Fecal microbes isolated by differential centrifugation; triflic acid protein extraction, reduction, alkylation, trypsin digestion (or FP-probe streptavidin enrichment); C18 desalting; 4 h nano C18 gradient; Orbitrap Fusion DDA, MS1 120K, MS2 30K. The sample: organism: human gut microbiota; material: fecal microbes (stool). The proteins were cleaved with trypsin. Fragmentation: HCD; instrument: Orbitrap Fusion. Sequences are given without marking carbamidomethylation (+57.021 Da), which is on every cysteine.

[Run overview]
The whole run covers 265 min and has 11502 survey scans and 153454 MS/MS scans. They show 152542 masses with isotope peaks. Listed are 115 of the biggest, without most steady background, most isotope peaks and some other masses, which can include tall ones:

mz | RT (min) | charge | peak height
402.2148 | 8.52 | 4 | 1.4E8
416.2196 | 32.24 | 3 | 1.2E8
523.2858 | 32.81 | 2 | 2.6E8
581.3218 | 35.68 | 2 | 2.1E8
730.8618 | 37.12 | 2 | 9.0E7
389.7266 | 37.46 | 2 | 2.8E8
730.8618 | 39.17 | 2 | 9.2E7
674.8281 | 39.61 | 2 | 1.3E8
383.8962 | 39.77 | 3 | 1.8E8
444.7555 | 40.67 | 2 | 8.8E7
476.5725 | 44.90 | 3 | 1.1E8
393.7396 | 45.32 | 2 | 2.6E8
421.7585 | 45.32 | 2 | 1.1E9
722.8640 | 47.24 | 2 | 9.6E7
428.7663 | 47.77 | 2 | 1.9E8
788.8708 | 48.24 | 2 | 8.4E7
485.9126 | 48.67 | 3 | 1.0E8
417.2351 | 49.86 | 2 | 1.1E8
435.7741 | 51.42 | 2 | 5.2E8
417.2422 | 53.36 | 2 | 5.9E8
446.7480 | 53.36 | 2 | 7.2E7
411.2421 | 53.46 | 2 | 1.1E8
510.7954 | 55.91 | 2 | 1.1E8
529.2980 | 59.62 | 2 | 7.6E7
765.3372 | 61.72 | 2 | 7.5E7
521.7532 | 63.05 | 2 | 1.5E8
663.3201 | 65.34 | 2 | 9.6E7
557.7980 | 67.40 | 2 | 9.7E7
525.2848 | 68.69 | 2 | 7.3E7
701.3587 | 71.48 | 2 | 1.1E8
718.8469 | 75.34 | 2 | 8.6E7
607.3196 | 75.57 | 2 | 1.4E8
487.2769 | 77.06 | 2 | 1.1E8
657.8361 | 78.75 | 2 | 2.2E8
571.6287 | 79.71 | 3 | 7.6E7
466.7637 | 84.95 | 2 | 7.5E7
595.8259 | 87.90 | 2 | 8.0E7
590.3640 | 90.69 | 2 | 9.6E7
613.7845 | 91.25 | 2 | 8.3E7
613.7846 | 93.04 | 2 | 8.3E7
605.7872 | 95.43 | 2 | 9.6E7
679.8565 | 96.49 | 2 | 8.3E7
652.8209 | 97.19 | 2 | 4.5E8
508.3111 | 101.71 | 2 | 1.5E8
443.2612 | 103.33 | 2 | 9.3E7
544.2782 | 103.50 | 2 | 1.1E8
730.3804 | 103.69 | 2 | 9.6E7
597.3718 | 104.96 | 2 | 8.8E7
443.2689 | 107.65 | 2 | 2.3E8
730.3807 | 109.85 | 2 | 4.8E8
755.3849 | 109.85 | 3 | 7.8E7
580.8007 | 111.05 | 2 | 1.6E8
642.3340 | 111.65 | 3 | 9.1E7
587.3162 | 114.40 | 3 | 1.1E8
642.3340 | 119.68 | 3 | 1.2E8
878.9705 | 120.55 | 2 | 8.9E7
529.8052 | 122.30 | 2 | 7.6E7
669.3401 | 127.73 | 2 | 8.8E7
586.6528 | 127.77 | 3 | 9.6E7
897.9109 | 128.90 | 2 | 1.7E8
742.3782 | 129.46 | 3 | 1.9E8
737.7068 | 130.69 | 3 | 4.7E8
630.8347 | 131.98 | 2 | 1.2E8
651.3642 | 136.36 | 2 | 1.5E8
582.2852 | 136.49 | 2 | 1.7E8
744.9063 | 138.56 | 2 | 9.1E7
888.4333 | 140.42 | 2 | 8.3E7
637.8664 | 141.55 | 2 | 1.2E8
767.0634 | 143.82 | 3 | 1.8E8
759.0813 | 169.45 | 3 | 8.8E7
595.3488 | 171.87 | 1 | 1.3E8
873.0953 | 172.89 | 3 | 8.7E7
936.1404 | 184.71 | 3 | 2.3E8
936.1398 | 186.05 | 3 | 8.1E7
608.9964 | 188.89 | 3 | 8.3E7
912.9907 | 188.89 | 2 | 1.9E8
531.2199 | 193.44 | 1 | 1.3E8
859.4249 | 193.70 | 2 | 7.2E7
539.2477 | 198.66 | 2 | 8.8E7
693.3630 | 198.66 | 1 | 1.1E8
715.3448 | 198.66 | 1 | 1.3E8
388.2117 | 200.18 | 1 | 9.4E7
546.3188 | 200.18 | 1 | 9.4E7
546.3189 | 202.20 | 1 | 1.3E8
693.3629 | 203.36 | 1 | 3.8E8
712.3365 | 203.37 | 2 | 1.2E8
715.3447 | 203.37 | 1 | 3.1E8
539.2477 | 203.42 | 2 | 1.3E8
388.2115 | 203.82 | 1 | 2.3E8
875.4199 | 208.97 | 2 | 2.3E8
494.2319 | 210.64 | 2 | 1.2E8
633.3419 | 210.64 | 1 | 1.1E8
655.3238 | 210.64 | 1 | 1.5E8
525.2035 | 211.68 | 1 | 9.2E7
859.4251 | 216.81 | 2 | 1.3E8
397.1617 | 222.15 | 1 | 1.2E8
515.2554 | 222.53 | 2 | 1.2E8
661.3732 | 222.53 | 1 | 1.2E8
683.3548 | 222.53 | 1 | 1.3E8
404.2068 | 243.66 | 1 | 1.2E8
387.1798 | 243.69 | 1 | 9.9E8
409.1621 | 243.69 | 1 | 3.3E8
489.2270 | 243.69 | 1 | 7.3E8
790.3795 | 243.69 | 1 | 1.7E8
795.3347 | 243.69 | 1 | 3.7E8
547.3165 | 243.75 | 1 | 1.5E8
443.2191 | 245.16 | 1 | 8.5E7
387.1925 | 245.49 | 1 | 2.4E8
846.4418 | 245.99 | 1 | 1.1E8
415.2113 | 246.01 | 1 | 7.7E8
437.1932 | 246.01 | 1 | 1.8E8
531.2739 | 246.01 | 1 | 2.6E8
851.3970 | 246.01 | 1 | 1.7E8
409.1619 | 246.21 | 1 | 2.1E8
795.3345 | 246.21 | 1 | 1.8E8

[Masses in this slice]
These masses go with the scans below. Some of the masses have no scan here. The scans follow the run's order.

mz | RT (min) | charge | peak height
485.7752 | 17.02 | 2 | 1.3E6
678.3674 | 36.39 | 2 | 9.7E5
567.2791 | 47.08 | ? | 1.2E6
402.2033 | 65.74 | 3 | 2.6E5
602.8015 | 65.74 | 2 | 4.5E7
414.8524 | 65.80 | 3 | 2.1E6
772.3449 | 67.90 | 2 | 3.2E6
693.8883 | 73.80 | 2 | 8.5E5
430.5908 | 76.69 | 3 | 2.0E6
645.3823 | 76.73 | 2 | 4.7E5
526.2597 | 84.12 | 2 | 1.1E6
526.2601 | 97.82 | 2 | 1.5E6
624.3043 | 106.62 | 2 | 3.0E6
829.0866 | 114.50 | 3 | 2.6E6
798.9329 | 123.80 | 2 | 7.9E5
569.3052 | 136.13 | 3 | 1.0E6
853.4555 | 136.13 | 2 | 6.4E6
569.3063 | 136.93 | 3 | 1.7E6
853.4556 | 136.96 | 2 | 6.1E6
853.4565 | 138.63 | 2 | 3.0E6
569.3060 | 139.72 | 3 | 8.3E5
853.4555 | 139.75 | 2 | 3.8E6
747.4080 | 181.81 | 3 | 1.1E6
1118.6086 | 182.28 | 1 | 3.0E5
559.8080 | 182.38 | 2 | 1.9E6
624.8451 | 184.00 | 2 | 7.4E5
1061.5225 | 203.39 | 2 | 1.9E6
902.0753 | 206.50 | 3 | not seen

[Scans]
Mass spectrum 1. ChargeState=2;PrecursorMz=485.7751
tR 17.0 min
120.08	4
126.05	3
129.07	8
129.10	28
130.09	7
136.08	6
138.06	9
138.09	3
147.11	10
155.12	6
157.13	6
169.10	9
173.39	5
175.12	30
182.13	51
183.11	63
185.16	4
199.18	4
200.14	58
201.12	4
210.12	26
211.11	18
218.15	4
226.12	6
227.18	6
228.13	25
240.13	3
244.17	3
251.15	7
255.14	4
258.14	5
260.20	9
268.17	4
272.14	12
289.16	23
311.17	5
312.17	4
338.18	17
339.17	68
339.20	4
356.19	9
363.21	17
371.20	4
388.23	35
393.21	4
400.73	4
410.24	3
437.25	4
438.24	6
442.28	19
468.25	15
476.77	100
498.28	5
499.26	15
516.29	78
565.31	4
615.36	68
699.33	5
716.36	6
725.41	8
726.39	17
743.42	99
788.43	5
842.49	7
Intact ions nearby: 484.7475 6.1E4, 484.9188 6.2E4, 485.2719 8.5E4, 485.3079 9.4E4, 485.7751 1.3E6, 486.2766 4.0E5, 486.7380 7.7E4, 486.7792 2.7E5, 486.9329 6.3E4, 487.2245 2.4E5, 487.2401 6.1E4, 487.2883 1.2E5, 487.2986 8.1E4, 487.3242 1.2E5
Labelled peaks: {"175.12": "y1", "289.16": "y2", "388.23": "y3", "516.29": "y4", "615.36": "y5", "743.42": "y6", "842.49": "y7", "228.13": "b2", "356.19": "b3", "272.14": "y2-NH3", "371.20": "y3-NH3", "498.28": "y4-H2O", "499.26": "y4-NH3", "726.39": "y6-NH3", "210.12": "b2-H2O", "211.11": "b2-NH3", "338.18": "b3-H2O", "339.17": "b3-NH3", "437.25": "b4-H2O", "438.24": "b4-NH3", "565.31": "b5-H2O", "200.14": "a2", "476.77": "prec-H2O++"}
First choice: QVQVQVNR
Conf.: high

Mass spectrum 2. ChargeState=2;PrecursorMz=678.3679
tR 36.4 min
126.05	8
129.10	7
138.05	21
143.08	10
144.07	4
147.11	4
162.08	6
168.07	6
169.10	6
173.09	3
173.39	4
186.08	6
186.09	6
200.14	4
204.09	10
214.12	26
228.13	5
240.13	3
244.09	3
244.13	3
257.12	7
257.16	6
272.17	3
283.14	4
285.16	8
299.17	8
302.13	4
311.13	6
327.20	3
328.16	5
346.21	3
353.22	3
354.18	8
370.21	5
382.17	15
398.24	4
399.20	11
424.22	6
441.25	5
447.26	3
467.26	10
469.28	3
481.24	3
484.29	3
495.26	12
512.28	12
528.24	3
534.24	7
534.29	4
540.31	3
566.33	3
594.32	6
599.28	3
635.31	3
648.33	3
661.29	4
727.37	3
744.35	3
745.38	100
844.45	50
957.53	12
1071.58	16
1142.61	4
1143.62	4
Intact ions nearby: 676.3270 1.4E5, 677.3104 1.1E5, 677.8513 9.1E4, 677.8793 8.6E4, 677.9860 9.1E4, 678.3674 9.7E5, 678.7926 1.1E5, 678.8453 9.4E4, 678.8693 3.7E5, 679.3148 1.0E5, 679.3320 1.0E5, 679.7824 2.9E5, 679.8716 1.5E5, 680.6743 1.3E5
Labelled peaks: {"147.11": "y1", "346.21": "y4", "447.26": "y5", "534.29": "y6", "648.33": "y7", "745.38": "y8", "844.45": "y9", "957.53": "y10", "1071.58": "y11", "1142.61": "y12", "143.08": "b2", "214.12": "b3", "285.16": "b4", "399.20": "b5", "512.28": "b6", "129.10": "y1-H2O", "200.14": "y2-H2O", "727.37": "y8-H2O", "382.17": "b5-NH3", "495.26": "b6-NH3", "594.32": "b7-NH3", "257.16": "a4", "484.29": "a6", "186.09": "internal AN", "228.13": "internal NI", "257.12": "internal AAN", "299.17": "internal ANI", "327.20": "internal NIV", "328.16": "internal AAAN", "370.21": "internal AANI", "398.24": "internal ANIV", "528.24": "internal PNSTGA", "1143.62": "y12 isotope"}
First choice: AAAANIVPNSTGAAK
Conf.: high

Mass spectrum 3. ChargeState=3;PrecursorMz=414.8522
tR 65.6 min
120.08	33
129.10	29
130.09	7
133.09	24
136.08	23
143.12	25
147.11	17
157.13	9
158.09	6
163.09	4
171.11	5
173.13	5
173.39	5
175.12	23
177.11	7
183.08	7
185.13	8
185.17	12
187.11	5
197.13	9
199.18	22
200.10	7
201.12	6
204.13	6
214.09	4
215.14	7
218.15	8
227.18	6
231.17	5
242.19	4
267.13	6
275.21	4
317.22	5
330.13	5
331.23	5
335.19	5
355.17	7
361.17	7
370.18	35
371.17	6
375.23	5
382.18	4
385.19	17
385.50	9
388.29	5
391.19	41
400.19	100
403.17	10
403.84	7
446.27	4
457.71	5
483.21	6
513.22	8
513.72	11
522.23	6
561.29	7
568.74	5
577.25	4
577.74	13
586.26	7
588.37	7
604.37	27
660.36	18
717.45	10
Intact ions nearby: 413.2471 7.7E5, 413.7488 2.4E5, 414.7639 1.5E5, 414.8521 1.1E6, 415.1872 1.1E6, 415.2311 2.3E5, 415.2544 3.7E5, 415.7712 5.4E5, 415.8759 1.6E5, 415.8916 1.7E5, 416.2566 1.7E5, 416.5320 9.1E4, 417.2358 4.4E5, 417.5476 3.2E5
Labelled peaks: {"175.12": "y1", "375.23": "y3", "457.71": "y8++", "522.23": "y9++", "586.26": "y10++", "200.10": "b2", "158.09": "y1-NH3", "513.22": "y9-H2O++", "577.25": "y10-H2O++", "577.74": "y10-NH3++", "183.08": "b2-NH3", "120.08": "immonium F", "513.72": "y9-H2O++ isotope"}
First choice: AQEDPAFASIR with a calcium ion in place of two protons (+37.947 Da); the site is not settled
Conf.: fairly high

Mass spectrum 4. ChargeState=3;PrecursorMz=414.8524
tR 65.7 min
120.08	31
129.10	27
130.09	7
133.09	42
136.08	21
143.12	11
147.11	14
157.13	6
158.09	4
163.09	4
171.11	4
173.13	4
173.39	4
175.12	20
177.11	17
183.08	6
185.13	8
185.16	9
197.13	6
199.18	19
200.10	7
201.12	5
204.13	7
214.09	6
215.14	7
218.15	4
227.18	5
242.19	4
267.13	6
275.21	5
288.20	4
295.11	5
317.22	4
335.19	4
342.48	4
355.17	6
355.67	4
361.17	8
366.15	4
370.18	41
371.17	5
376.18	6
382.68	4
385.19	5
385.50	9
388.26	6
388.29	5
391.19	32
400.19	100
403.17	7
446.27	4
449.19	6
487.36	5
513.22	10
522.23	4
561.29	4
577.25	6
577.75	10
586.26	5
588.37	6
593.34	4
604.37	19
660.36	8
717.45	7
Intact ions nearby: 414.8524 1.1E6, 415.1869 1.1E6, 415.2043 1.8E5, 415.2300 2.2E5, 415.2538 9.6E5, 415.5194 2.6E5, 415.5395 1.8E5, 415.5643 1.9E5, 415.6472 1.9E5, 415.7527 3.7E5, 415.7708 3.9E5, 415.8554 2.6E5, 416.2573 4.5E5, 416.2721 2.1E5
Same precursor as scan 3 and at about the same time. The peaks in common include that scan's b2, y1, y9++ and y10++.
Labelled peaks: {"175.12": "y1", "288.20": "y2", "446.27": "y4", "593.34": "y5", "522.23": "y9++", "586.26": "y10++", "200.10": "b2", "158.09": "y1-NH3", "449.19": "y8-NH3++", "513.22": "y9-H2O++", "577.25": "y10-H2O++", "577.75": "y10-NH3++", "183.08": "b2-NH3", "120.08": "immonium F"}
First choice: AQEDPAFASIR with a calcium ion in place of two protons (+37.947 Da) (unlocalised)
Conf.: fairly high

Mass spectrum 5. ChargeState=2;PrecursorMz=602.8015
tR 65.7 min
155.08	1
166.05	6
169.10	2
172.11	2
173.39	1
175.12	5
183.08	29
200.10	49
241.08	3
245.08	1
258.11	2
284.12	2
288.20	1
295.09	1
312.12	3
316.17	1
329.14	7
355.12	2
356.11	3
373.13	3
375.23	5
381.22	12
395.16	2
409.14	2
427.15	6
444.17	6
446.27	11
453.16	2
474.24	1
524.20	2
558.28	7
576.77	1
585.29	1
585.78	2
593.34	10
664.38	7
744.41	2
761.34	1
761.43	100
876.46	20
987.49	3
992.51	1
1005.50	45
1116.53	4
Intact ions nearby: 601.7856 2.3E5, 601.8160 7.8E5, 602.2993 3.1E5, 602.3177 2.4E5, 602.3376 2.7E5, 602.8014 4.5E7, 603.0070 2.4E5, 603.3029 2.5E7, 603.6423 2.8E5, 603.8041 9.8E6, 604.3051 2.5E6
Against scan 3, the neutral mass is about 37.95 Da lighter. Shared peaks include scan 3's b2, y1 and y3.
Labelled peaks: {"175.12": "y1", "288.20": "y2", "375.23": "y3", "446.27": "y4", "593.34": "y5", "664.38": "y6", "761.43": "y7", "381.22": "y7++", "876.46": "y8", "1005.50": "y9", "200.10": "b2", "329.14": "b3", "444.17": "b4", "744.41": "y7-NH3", "987.49": "y9-H2O", "1116.53": "y10-NH3", "558.28": "y10-H2O++", "183.08": "b2-NH3", "312.12": "b3-NH3", "427.15": "b4-NH3", "524.20": "b5-NH3", "172.11": "a2", "169.10": "internal PA", "245.08": "internal ED", "258.11": "internal QE", "284.12": "internal DPA", "316.17": "internal PAF", "355.12": "internal QED-H2O", "373.13": "internal QED", "474.24": "internal PAFAS"}
First choice: AQEDPAFASIR
Conf.: high

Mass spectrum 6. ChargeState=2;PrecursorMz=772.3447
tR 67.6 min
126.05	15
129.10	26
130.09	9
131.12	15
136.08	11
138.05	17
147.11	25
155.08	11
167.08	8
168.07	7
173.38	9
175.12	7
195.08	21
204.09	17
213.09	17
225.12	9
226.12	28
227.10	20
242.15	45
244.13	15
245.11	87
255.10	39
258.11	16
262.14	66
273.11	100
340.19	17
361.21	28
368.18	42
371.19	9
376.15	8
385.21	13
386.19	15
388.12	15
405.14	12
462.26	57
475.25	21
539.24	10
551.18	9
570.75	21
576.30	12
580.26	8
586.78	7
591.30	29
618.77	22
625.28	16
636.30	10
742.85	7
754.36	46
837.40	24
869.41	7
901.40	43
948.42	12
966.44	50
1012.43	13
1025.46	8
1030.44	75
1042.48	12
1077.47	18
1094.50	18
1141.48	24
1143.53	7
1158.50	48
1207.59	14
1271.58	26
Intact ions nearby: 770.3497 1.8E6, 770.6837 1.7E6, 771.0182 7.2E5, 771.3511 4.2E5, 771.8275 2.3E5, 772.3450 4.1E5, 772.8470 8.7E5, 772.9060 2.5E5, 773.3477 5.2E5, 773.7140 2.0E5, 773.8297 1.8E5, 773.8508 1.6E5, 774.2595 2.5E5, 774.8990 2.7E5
Labelled peaks: nothing assigned
First choice: not identified

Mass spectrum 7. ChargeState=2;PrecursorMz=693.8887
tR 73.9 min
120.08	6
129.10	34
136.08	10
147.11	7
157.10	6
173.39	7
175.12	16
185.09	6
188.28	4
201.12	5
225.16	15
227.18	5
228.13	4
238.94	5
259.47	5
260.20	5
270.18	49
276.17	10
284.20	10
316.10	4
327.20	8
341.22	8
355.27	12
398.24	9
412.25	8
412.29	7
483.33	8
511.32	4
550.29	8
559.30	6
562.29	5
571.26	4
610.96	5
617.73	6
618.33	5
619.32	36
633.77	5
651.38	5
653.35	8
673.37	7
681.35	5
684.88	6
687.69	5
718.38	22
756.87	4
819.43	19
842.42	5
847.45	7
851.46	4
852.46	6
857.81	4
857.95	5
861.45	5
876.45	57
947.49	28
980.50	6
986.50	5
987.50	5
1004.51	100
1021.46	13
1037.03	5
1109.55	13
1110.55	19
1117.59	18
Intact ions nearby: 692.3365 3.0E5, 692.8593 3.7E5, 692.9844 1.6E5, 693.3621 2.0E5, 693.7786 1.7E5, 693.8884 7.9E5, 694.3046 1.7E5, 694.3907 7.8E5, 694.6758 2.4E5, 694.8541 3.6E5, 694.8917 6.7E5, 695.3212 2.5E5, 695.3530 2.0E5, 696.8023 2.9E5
Labelled peaks: {"175.12": "y1", "562.29": "y5", "619.32": "y6", "718.38": "y7", "819.43": "y8", "876.45": "y9", "947.49": "y10", "1004.51": "y11", "1117.59": "y12", "559.30": "y12++", "157.10": "b2", "270.18": "b3", "511.32": "b6", "986.50": "y11-H2O", "550.29": "y12-H2O++", "651.38": "b8-H2O", "129.10": "a2", "483.33": "a6", "684.88": "prec-H2O++", "201.12": "internal TV", "227.18": "internal LL", "284.20": "internal GLL", "341.22": "internal GLLG", "987.50": "y11-H2O isotope"}
First choice: VGLLGAGTVGSQTAR
Conf.: high

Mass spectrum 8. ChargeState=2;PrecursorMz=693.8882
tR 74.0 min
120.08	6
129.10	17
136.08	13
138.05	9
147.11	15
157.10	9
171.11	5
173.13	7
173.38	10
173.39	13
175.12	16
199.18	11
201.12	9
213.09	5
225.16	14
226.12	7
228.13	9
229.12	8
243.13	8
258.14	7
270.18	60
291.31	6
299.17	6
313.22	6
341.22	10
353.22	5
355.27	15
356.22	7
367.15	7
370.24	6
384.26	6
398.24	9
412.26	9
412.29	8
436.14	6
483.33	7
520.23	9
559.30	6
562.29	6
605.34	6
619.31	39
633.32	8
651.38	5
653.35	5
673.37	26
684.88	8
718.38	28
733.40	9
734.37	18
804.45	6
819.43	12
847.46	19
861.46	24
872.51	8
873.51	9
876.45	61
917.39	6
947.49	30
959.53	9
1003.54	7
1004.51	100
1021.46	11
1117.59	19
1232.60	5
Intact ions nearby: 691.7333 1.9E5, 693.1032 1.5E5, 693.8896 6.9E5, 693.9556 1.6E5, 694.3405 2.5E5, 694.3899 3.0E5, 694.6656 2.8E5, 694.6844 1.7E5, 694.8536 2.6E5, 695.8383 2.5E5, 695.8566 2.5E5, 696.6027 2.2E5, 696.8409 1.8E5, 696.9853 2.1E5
Same precursor as scan 7 and at about the same time. Recurring here: that scan's y6, y7, y8, y9, y10, y11, y12 and y12++.
Labelled peaks: {"175.12": "y1", "562.29": "y5", "619.31": "y6", "718.38": "y7", "819.43": "y8", "876.45": "y9", "947.49": "y10", "1004.51": "y11", "1117.59": "y12", "559.30": "y12++", "157.10": "b2", "270.18": "b3", "651.38": "b8-H2O", "129.10": "a2", "684.88": "prec-H2O++", "171.11": "internal GL", "173.13": "internal TV-CO", "201.12": "internal TV", "258.14": "internal GTV", "299.17": "internal LGAG", "341.22": "internal GLLG"}
First choice: VGLLGAGTVGSQTAR
Conf.: high

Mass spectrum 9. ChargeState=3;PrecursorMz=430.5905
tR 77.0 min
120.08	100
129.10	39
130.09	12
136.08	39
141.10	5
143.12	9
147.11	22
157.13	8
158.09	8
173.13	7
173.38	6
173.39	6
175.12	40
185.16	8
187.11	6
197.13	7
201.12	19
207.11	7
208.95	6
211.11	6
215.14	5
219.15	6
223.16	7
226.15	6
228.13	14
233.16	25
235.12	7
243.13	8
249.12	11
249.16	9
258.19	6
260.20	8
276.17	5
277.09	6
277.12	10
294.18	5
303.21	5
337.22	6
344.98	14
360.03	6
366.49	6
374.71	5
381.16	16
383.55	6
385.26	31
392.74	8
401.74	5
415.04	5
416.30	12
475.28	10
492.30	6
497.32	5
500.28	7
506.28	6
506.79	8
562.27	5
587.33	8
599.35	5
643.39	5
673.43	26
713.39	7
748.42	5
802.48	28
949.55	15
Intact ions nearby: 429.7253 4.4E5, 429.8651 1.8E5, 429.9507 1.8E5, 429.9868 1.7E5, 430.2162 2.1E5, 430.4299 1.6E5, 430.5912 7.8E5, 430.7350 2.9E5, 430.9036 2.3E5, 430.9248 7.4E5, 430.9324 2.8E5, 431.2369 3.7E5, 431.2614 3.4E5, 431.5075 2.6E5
Labelled peaks: {"175.12": "y1", "303.21": "y2", "416.30": "y3", "258.19": "y4++", "673.43": "y6", "337.22": "y6++", "802.48": "y7", "401.74": "y7++", "949.55": "y8", "475.28": "y8++", "158.09": "y1-NH3", "392.74": "y7-H2O++", "120.08": "immonium F"}
First choice: IQVFEGTVIKR
Conf.: high

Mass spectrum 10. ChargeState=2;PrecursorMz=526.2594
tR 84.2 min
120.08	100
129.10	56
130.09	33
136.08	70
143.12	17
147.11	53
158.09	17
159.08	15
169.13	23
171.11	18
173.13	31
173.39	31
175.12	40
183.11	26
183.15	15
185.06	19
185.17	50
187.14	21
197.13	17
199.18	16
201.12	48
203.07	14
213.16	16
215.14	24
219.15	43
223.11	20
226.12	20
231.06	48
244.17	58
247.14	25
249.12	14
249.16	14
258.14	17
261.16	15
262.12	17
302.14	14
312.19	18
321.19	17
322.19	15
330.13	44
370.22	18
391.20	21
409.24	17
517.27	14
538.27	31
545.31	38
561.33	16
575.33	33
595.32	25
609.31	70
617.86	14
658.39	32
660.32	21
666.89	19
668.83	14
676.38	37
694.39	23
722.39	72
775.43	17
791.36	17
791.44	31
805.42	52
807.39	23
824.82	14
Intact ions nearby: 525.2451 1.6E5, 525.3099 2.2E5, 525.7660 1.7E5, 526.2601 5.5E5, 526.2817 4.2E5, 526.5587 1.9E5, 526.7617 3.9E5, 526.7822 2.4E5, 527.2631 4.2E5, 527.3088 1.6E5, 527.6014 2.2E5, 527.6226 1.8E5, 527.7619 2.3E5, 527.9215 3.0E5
Labelled peaks: {"147.11": "y1", "244.17": "y2", "391.20": "y3", "538.27": "y4", "609.31": "y5", "722.39": "y6", "231.06": "b2", "330.13": "b3", "129.10": "y1-H2O", "130.09": "y1-NH3", "545.31": "y5-CH4SO", "658.39": "y6-CH4SO", "203.07": "a2", "302.14": "a3", "120.08": "immonium F"}
First choice: DDVLAFM[+15.9949]PK
Conf.: high

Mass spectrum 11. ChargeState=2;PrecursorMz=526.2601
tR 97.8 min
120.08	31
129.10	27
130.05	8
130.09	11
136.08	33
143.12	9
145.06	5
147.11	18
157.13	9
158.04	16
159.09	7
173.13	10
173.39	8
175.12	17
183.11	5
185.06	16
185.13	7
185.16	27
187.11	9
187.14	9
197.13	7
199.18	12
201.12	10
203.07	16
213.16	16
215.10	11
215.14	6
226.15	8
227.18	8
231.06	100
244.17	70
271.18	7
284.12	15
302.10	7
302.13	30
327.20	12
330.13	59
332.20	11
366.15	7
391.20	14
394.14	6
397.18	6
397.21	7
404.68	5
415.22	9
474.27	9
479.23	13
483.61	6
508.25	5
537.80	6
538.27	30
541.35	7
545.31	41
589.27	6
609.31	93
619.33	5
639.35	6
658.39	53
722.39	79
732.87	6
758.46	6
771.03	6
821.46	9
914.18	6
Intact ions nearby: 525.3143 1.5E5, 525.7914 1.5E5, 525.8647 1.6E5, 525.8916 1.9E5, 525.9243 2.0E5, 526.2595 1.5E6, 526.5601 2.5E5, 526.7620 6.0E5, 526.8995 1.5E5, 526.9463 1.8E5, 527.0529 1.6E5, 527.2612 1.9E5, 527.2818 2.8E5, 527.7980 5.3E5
The same precursor as scan 10, but 14 min later. Recurring here: scan 10's b2, b3, y1, y2, y3, y4, y5 and y6.
Labelled peaks: {"147.11": "y1", "244.17": "y2", "391.20": "y3", "538.27": "y4", "609.31": "y5", "722.39": "y6", "821.46": "y7", "231.06": "b2", "330.13": "b3", "129.10": "y1-H2O", "130.09": "y1-NH3", "226.15": "y2-H2O", "327.20": "y3-CH4SO", "474.27": "y4-CH4SO", "545.31": "y5-CH4SO", "658.39": "y6-CH4SO", "203.07": "a2", "302.13": "a3", "157.13": "internal LA-CO", "185.13": "internal LA", "185.16": "internal VL-CO", "187.11": "internal DV-CO", "213.16": "internal VL", "215.10": "internal DV", "332.20": "internal LAF", "366.15": "internal AFM[+15.9949]", "479.23": "internal LAFM[+15.9949]", "120.08": "immonium F"}
First choice: DDVLAFM[+15.9949]PK
Conf.: high

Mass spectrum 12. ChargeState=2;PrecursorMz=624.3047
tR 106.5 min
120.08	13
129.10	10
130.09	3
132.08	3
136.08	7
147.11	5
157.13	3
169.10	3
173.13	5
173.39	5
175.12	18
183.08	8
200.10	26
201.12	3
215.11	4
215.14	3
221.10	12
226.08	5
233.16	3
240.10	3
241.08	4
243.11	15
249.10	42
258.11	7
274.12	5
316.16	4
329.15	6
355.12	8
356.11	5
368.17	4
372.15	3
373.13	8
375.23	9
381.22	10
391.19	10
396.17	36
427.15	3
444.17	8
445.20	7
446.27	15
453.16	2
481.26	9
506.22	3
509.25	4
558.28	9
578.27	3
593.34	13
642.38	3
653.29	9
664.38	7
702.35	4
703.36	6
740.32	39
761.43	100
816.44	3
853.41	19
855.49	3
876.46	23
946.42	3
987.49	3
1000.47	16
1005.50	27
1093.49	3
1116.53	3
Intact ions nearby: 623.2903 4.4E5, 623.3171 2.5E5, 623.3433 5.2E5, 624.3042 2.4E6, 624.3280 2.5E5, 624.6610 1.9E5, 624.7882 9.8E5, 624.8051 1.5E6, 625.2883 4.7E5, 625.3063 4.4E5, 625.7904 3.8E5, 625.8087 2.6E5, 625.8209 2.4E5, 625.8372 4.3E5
Relative to scan 5, this peptide measures about 43.01 Da heavier. Shared peaks include scan 5's y3, y4, y5, y6, y7, y7++, y8 and y9. Moved by the same mass: that scan's b2 to 243.11, b3 to 372.15.
Labelled peaks: {"175.12": "y1", "375.23": "y3", "446.27": "y4", "593.34": "y5", "664.38": "y6", "761.43": "y7", "381.22": "y7++", "876.46": "y8", "1005.50": "y9", "243.11": "b2", "372.15": "b3", "987.49": "y9-H2O", "1116.53": "y10-NH3", "558.28": "y10-H2O++", "226.08": "b2-NH3", "355.12": "b3-NH3", "215.11": "a2", "169.10": "internal PA", "173.13": "internal SI-CO", "201.12": "internal SI", "240.10": "internal QE-H2O", "258.11": "internal QE", "316.16": "internal PAF", "373.13": "internal QED", "120.08": "immonium F"}
First choice: [+43.0058]-AQEDPAFASIR
Conf.: fairly high

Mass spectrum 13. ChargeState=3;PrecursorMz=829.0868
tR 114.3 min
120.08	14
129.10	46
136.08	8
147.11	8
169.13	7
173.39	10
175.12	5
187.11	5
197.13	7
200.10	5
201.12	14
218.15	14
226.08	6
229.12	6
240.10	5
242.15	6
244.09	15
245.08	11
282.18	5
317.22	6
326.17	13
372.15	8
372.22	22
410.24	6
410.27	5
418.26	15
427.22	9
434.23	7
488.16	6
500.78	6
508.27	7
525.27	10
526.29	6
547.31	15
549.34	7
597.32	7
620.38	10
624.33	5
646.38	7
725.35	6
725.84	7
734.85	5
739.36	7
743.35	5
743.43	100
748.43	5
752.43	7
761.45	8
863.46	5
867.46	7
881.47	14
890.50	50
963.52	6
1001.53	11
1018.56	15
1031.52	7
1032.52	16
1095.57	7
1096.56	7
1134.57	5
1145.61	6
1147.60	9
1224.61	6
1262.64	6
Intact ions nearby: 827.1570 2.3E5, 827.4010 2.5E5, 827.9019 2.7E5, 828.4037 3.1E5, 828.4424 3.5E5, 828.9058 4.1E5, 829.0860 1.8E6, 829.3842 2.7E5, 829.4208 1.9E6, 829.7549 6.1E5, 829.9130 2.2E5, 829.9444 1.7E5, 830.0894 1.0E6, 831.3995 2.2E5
Labelled peaks: {"147.11": "y1", "218.15": "y2", "317.22": "y3", "418.26": "y4", "547.31": "y5", "646.38": "y6", "743.43": "y7", "372.22": "y7++", "890.50": "y8", "1018.56": "y9", "1147.60": "y10", "229.12": "b2", "881.47": "b8", "1095.57": "b10", "1224.61": "b11", "129.10": "y1-H2O", "1001.53": "y9-NH3", "500.78": "y9-H2O++", "549.34": "b5-H2O", "620.38": "b6-H2O", "748.43": "b7-H2O", "863.46": "b8-H2O", "963.52": "b9-NH3", "725.35": "b13-H2O++", "725.84": "b13-NH3++", "201.12": "a2", "169.13": "internal PV-CO", "197.13": "internal PV", "200.10": "internal AQ", "244.09": "internal QD", "245.08": "internal DE", "282.18": "internal PLA", "326.17": "internal PVE", "372.15": "internal NEQ", "410.24": "internal PLAQ", "410.27": "internal KPLA", "427.22": "internal PVET", "488.16": "internal DENE", "525.27": "internal PLAQD", "526.29": "internal PVETV", "597.32": "internal PVETVA", "624.33": "internal PLAQDV", "120.08": "immonium F", "1096.56": "b10 isotope"}
First choice: EVKPLAQDVDENEQFPVETVAK
Conf.: high

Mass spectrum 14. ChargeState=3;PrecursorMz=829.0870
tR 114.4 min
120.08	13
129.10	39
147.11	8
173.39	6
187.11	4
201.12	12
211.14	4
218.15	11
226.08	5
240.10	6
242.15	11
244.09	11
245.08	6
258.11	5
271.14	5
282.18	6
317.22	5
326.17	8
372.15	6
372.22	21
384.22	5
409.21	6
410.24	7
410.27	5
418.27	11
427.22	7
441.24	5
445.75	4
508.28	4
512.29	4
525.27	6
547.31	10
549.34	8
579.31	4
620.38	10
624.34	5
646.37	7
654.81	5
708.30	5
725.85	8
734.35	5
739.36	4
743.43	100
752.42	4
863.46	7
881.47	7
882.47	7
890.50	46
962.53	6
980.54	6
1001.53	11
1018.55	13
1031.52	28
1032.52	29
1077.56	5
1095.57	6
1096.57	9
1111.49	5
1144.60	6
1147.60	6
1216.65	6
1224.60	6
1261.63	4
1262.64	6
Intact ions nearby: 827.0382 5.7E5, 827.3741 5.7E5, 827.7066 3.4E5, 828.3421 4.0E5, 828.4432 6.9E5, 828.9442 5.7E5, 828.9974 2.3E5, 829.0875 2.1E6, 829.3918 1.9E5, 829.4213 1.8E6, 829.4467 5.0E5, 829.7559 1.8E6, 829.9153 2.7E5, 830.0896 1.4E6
The same precursor as scan 13 and at about the same time. The peaks in common include that scan's y4, y5, y6, y7, y7++, y8, y9 and y10.
Labelled peaks: {"147.11": "y1", "218.15": "y2", "317.22": "y3", "418.27": "y4", "547.31": "y5", "646.37": "y6", "743.43": "y7", "372.22": "y7++", "890.50": "y8", "445.75": "y8++", "1018.55": "y9", "1147.60": "y10", "1261.63": "y11", "881.47": "b8", "441.24": "b8++", "980.54": "b9", "1095.57": "b10", "1224.60": "b11", "734.35": "b13++", "129.10": "y1-H2O", "1001.53": "y9-NH3", "549.34": "b5-H2O", "620.38": "b6-H2O", "863.46": "b8-H2O", "962.53": "b9-H2O", "1077.56": "b10-H2O", "201.12": "a2", "211.14": "internal PL", "240.10": "internal EQ-H2O", "244.09": "internal QD", "245.08": "internal DE", "258.11": "internal EQ", "282.18": "internal PLA", "326.17": "internal PVE", "372.15": "internal NEQ", "410.24": "internal PLAQ", "410.27": "internal KPLA", "427.22": "internal PVET", "525.27": "internal PLAQD", "624.34": "internal PLAQDV", "120.08": "immonium F", "882.47": "b8 isotope", "1262.64": "y11 isotope"}
First choice: EVKPLAQDVDENEQFPVETVAK
Conf.: high
Likely also present: LQQAALPLLSNAECK, 2+, precursor 828.44. Ions: b2 242.15, b5 512.29, y6 708.30, y9 1031.52, y10 1144.60

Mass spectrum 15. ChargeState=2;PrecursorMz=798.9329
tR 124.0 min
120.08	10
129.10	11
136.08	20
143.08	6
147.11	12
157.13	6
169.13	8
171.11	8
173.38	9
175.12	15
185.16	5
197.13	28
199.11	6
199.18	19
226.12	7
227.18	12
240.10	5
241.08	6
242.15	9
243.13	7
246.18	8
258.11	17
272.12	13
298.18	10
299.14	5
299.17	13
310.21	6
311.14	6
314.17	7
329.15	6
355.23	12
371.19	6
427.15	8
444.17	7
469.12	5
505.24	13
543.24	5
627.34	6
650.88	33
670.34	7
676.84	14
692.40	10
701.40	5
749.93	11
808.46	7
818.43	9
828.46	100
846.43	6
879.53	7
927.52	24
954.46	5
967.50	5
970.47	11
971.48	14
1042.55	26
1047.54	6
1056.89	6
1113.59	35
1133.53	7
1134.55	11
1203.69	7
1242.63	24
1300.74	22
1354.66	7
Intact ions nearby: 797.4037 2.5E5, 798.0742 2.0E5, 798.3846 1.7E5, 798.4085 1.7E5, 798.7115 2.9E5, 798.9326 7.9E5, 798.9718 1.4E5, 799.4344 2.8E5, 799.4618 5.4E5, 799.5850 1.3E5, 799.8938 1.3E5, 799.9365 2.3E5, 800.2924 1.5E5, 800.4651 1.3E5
Labelled peaks: {"175.12": "y1", "505.24": "y4", "828.46": "y7", "927.52": "y8", "1042.55": "y9", "1113.59": "y10", "1242.63": "y11", "227.18": "b2", "355.23": "b3", "670.34": "b6", "676.84": "y12-H2O++", "199.18": "a2", "310.21": "internal VPL", "311.14": "internal QEA-H2O", "329.15": "internal QEA", "371.19": "internal LQE", "444.17": "internal QEAD"}
First choice: ILQEADVPLLSNER
Conf.: high

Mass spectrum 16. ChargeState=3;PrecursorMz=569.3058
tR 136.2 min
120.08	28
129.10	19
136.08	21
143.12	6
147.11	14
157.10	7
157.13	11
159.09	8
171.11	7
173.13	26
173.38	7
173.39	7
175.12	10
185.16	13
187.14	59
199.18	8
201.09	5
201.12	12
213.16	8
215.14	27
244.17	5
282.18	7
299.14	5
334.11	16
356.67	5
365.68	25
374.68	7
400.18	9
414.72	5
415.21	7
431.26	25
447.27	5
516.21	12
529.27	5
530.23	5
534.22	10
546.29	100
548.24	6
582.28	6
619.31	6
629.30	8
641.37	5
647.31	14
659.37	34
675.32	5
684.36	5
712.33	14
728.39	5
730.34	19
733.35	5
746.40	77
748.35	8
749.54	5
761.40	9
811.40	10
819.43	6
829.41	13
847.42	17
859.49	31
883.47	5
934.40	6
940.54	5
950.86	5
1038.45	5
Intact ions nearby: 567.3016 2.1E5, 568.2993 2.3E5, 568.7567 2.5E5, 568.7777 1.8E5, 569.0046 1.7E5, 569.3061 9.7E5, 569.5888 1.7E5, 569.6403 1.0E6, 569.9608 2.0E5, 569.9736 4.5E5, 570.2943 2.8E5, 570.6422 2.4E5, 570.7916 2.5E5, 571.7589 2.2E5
Labelled peaks: {"147.11": "y1", "431.26": "y5", "546.29": "y6", "659.37": "y7", "746.40": "y8", "859.49": "y9", "215.14": "b2", "548.24": "b5", "647.31": "b6", "748.35": "b7", "847.42": "b8", "129.10": "y1-H2O", "728.39": "y8-H2O", "940.54": "y10-H2O", "530.23": "b5-H2O", "629.30": "b6-H2O", "684.36": "b7-CH4SO", "730.34": "b7-H2O", "829.41": "b8-H2O", "187.14": "a2", "244.17": "a3", "619.31": "a6", "819.43": "a8", "143.12": "internal LG-CO", "171.11": "internal LG", "173.13": "internal VT-CO", "185.16": "internal VL-CO", "201.12": "internal VT", "213.16": "internal VL", "334.11": "internal GEM[+15.9949]"}
First choice: TLGEM[+15.9949]VTVLSIDGGGIK
Conf.: high

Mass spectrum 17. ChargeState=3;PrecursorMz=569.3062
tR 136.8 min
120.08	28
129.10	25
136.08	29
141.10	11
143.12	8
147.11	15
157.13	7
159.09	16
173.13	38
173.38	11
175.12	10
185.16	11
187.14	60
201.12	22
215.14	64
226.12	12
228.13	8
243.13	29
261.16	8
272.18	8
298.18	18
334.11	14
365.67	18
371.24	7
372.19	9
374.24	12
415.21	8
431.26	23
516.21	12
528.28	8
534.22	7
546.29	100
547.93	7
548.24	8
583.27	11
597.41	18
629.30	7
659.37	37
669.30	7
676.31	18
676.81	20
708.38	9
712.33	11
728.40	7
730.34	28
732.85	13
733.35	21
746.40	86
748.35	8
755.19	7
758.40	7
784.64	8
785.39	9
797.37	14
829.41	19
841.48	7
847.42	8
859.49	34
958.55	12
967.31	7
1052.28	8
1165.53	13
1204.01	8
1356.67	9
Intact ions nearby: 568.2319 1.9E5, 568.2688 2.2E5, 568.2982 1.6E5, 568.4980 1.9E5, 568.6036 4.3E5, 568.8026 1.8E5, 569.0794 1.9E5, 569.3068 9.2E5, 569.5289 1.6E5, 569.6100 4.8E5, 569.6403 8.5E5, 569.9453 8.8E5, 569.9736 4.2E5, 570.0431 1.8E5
The same precursor as scan 16. Recurring here: that scan's b7, b8, y1, y5, y6, y7, y8 and y9.
Labelled peaks: {"147.11": "y1", "374.24": "y4", "431.26": "y5", "546.29": "y6", "659.37": "y7", "746.40": "y8", "859.49": "y9", "958.55": "y10", "215.14": "b2", "548.24": "b5", "748.35": "b7", "847.42": "b8", "129.10": "y1-H2O", "528.28": "y6-H2O", "728.40": "y8-H2O", "841.48": "y9-H2O", "629.30": "b6-H2O", "730.34": "b7-H2O", "829.41": "b8-H2O", "187.14": "a2", "173.13": "internal VT-CO", "201.12": "internal VT", "228.13": "internal GGI", "334.11": "internal GEM[+15.9949]"}
First choice: TLGEM[+15.9949]VTVLSIDGGGIK
Conf.: high

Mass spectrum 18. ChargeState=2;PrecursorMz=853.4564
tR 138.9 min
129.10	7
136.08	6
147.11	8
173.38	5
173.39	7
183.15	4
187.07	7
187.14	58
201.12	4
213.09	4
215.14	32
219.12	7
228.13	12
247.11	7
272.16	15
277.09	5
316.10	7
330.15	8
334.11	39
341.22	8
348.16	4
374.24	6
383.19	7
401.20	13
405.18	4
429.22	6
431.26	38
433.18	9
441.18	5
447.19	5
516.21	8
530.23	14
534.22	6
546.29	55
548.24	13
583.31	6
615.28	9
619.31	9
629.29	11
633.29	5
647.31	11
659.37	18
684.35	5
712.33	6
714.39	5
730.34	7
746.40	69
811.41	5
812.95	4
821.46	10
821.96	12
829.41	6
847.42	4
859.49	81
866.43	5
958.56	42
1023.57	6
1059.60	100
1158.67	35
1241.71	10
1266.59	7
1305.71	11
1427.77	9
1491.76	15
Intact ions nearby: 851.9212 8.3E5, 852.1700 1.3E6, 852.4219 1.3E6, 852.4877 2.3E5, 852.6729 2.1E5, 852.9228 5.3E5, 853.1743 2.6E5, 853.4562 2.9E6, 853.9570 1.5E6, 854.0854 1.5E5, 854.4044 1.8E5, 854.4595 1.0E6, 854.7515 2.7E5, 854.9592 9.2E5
The same neutral mass as scan 17, at another charge, but 2 min later. The peaks in common include scan 17's y1, y4, y5, y6, y7, y8, y9 and y10.
Labelled peaks: {"147.11": "y1", "374.24": "y4", "431.26": "y5", "546.29": "y6", "659.37": "y7", "746.40": "y8", "859.49": "y9", "958.56": "y10", "1059.60": "y11", "1158.67": "y12", "1305.71": "y13", "1491.76": "y15", "215.14": "b2", "272.16": "b3", "401.20": "b4", "548.24": "b5", "647.31": "b6", "847.42": "b8", "129.10": "y1-H2O", "1241.71": "y13-CH4SO", "1427.77": "y15-CH4SO", "383.19": "b4-H2O", "530.23": "b5-H2O", "583.31": "b6-CH4SO", "629.29": "b6-H2O", "684.35": "b7-CH4SO", "730.34": "b7-H2O", "829.41": "b8-H2O", "187.14": "a2", "619.31": "a6", "821.46": "prec-CH4SO++", "187.07": "internal GE", "201.12": "internal VT", "219.12": "internal M[+15.9949]V-CO", "228.13": "internal GGI", "247.11": "internal M[+15.9949]V", "277.09": "internal EM[+15.9949]", "316.10": "internal GEM[+15.9949]-H2O", "330.15": "internal M[+15.9949]VT-H2O", "334.11": "internal GEM[+15.9949]", "348.16": "internal M[+15.9949]VT", "433.18": "internal GEM[+15.9949]V", "447.19": "internal LGEM[+15.9949]", "821.96": "prec-CH4SO++ isotope"}
First choice: TLGEM[+15.9949]VTVLSIDGGGIK
Conf.: high

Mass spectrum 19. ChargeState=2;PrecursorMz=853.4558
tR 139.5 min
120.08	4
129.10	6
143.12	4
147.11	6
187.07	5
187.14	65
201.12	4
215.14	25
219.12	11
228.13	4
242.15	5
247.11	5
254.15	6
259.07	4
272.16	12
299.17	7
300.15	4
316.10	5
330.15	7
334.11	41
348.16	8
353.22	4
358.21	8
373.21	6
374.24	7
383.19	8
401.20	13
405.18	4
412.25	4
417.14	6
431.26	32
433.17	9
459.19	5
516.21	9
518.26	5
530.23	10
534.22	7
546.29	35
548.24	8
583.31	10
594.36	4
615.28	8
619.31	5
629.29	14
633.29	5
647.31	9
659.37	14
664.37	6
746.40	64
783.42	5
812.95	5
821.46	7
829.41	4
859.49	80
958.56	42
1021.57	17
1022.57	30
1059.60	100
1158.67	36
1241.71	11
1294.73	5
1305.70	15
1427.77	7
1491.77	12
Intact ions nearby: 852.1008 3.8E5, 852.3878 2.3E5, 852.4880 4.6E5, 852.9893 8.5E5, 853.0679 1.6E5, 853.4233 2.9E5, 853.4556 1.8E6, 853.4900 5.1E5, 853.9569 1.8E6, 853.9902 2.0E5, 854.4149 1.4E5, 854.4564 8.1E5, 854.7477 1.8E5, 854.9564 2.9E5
Same neutral mass as scan 17, at another charge, but 3 min later. Shared peaks include that scan's y1, y4, y5, y6, y7, y8, y9 and y10.
Labelled peaks: {"147.11": "y1", "374.24": "y4", "431.26": "y5", "546.29": "y6", "659.37": "y7", "746.40": "y8", "859.49": "y9", "958.56": "y10", "1059.60": "y11", "1158.67": "y12", "1305.70": "y13", "1491.77": "y15", "215.14": "b2", "272.16": "b3", "401.20": "b4", "548.24": "b5", "647.31": "b6", "129.10": "y1-H2O", "1241.71": "y13-CH4SO", "1427.77": "y15-CH4SO", "254.15": "b3-H2O", "383.19": "b4-H2O", "530.23": "b5-H2O", "583.31": "b6-CH4SO", "629.29": "b6-H2O", "783.42": "b8-CH4SO", "829.41": "b8-H2O", "187.14": "a2", "373.21": "a4", "619.31": "a6", "821.46": "prec-CH4SO++", "187.07": "internal GE", "201.12": "internal VT", "219.12": "internal M[+15.9949]V-CO", "228.13": "internal GGI", "247.11": "internal M[+15.9949]V", "300.15": "internal LGE", "316.10": "internal GEM[+15.9949]-H2O", "330.15": "internal M[+15.9949]VT-H2O", "334.11": "internal GEM[+15.9949]", "348.16": "internal M[+15.9949]VT", "433.17": "internal GEM[+15.9949]V"}
First choice: TLGEM[+15.9949]VTVLSIDGGGIK
Conf.: high

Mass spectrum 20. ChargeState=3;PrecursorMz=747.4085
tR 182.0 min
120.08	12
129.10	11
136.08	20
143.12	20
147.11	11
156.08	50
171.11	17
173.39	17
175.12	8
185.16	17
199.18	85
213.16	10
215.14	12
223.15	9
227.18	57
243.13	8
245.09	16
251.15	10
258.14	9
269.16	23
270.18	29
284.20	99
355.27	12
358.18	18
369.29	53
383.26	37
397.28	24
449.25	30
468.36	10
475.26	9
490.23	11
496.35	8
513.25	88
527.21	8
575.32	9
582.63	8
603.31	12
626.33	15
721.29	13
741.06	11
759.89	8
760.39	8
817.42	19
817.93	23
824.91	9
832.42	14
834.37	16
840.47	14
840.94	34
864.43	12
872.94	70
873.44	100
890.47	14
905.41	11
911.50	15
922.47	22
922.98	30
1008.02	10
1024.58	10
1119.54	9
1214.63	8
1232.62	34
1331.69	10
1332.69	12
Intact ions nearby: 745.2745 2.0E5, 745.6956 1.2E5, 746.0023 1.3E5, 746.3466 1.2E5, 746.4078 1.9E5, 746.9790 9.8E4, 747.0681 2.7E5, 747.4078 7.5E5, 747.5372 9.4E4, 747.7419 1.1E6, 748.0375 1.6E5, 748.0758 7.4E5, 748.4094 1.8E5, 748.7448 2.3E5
Labelled peaks: {"156.08": "y1", "269.16": "y2", "513.25": "y4", "626.33": "y5", "840.47": "y7", "911.50": "y8", "1024.58": "y9", "759.89": "y14++", "872.94": "y16++", "922.47": "y17++", "227.18": "b2", "284.20": "b3", "397.28": "b4", "496.35": "b5", "251.15": "y2-H2O", "449.25": "y4-CH4SO", "840.94": "y16-CH4SO++", "864.43": "y16-NH3++", "890.47": "y17-CH4SO++", "199.18": "a2", "369.29": "a4", "468.36": "a5", "143.12": "internal LG-CO", "171.11": "internal LG", "185.16": "internal IV-CO", "213.16": "internal IV", "215.14": "internal TL", "245.09": "internal PM[+15.9949]", "270.18": "internal GIV", "358.18": "internal LPM[+15.9949]", "383.26": "internal LGIV", "527.21": "internal PEAND", "760.39": "y14++ isotope", "873.44": "y16++ isotope", "922.98": "y17++ isotope"}
First choice: LLGIVPEANDGHLATLLPM[+15.9949]LH
Conf.: fairly high
Other possibilities: LLGIVPEANDGHLATLLP[+15.9949]MLH - very low
Positional isomers that this scan does not fully resolve.

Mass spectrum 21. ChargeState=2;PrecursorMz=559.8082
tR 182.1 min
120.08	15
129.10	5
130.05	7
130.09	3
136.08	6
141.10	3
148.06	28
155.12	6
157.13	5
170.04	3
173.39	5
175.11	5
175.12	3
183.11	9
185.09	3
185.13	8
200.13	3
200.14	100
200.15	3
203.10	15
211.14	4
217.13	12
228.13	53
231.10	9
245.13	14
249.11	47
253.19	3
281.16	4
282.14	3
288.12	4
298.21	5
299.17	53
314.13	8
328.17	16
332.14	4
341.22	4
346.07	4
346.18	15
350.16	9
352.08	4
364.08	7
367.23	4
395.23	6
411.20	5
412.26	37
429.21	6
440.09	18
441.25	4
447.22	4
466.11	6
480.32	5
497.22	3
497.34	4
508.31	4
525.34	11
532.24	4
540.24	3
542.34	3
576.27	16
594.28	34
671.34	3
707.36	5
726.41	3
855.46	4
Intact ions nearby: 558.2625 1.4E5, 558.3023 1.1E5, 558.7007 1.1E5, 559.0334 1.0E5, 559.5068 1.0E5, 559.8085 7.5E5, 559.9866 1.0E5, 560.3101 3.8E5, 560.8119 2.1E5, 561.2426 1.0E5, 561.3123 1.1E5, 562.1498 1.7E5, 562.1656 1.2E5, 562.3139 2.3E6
Labelled peaks: {"148.06": "y1", "249.11": "y2", "350.16": "y3", "497.22": "y4", "594.28": "y5", "707.36": "y6", "228.13": "b2", "299.17": "b3", "412.26": "b4", "525.34": "b5", "130.05": "y1-H2O", "231.10": "y2-H2O", "332.14": "y3-H2O", "576.27": "y5-H2O", "281.16": "b3-H2O", "282.14": "b3-NH3", "395.23": "b4-NH3", "508.31": "b5-NH3", "200.14": "a2", "497.34": "a5", "157.13": "internal IA-CO", "175.11": "internal TT-CO", "185.09": "internal TT-H2O", "185.13": "internal IA", "203.10": "internal TT", "211.14": "internal LP", "217.13": "internal PF-CO", "245.13": "internal PF", "298.21": "internal IAL", "328.17": "internal PFT-H2O", "346.18": "internal PFT", "447.22": "internal PFTT", "120.08": "immonium F"}
First choice: NIALLPFTTE
Conf.: high

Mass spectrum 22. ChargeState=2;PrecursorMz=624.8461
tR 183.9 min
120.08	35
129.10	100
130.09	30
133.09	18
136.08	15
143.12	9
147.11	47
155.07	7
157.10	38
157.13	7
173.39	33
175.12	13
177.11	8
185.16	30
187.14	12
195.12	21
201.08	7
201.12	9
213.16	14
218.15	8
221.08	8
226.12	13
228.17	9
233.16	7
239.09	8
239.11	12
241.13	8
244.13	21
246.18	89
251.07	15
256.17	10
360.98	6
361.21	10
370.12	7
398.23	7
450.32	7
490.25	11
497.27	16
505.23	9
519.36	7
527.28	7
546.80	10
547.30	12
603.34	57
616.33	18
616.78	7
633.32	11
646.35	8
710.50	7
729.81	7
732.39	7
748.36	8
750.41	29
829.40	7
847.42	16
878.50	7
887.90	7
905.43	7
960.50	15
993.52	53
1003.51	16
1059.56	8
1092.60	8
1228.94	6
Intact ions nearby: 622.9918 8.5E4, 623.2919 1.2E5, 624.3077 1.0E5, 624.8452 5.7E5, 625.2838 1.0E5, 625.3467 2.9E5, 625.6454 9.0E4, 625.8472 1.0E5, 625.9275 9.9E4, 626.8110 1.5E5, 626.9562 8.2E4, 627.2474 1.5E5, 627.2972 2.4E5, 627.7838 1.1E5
Labelled peaks: {"147.11": "y1", "246.18": "y2", "361.21": "y3", "490.25": "y4", "603.34": "y5", "750.41": "y6", "878.50": "y7", "993.52": "y8", "497.27": "y8++", "1092.60": "y9", "546.80": "y9++", "157.10": "b1", "256.17": "b2", "646.35": "b5", "1003.51": "b8", "130.09": "y1-NH3", "732.39": "y6-H2O", "129.10": "a1", "228.17": "a2", "616.33": "prec-NH3++", "244.13": "internal DK", "505.23": "internal FLED", "120.08": "immonium F", "547.30": "y9++ isotope"}
First choice: [+43.0058]-LVDKFLEDVK
Conf.: fairly high

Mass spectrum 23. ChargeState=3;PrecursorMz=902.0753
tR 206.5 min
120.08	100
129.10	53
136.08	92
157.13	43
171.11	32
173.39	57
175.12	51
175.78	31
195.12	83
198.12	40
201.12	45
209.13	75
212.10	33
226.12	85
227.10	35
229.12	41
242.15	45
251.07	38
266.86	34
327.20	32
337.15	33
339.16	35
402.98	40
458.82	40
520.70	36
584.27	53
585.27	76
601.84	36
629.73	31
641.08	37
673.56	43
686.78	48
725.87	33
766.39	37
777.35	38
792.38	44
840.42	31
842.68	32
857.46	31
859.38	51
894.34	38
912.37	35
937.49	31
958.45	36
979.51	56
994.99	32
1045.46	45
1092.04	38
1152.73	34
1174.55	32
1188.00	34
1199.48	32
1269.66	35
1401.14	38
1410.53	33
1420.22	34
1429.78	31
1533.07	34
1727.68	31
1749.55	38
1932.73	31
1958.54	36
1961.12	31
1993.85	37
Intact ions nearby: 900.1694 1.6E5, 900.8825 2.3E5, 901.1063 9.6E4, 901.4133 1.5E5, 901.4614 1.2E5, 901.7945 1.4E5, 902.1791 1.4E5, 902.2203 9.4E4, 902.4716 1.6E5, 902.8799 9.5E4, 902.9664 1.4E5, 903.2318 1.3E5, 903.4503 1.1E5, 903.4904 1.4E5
Labelled peaks: nothing assigned
First choice: unknown

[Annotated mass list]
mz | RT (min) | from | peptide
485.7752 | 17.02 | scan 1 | QVQVQVNR
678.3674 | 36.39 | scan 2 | AAAANIVPNSTGAAK
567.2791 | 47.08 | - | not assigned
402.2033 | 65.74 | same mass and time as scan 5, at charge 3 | AQEDPAFASIR
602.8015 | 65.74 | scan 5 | AQEDPAFASIR
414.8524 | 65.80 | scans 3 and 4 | AQEDPAFASIR + a calcium ion in place of two protons (+37.947 Da) (site open)
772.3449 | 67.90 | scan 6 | not assigned
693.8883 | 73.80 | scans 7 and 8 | VGLLGAGTVGSQTAR
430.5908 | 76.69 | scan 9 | IQVFEGTVIKR
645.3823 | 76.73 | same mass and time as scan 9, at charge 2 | IQVFEGTVIKR
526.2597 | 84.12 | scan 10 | DDVLAFM[+15.9949]PK
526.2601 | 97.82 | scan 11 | DDVLAFM[+15.9949]PK
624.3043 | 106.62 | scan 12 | [+43.0058]-AQEDPAFASIR
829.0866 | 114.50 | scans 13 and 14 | EVKPLAQDVDENEQFPVETVAK
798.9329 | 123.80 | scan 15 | ILQEADVPLLSNER
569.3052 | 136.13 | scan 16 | TLGEM[+15.9949]VTVLSIDGGGIK
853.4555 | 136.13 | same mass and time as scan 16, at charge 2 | TLGEM[+15.9949]VTVLSIDGGGIK
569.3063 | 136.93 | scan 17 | TLGEM[+15.9949]VTVLSIDGGGIK
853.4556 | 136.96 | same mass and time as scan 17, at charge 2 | TLGEM[+15.9949]VTVLSIDGGGIK
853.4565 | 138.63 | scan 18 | TLGEM[+15.9949]VTVLSIDGGGIK
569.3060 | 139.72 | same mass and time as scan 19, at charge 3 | TLGEM[+15.9949]VTVLSIDGGGIK
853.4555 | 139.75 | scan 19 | TLGEM[+15.9949]VTVLSIDGGGIK
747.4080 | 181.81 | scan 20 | LLGIVPEANDGHLATLLPM[+15.9949]LH (site uncertain)
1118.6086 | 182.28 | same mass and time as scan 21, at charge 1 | NIALLPFTTE
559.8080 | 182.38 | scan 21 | NIALLPFTTE
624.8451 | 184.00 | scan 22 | [+43.0058]-LVDKFLEDVK
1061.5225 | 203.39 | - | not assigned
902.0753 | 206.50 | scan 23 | not assigned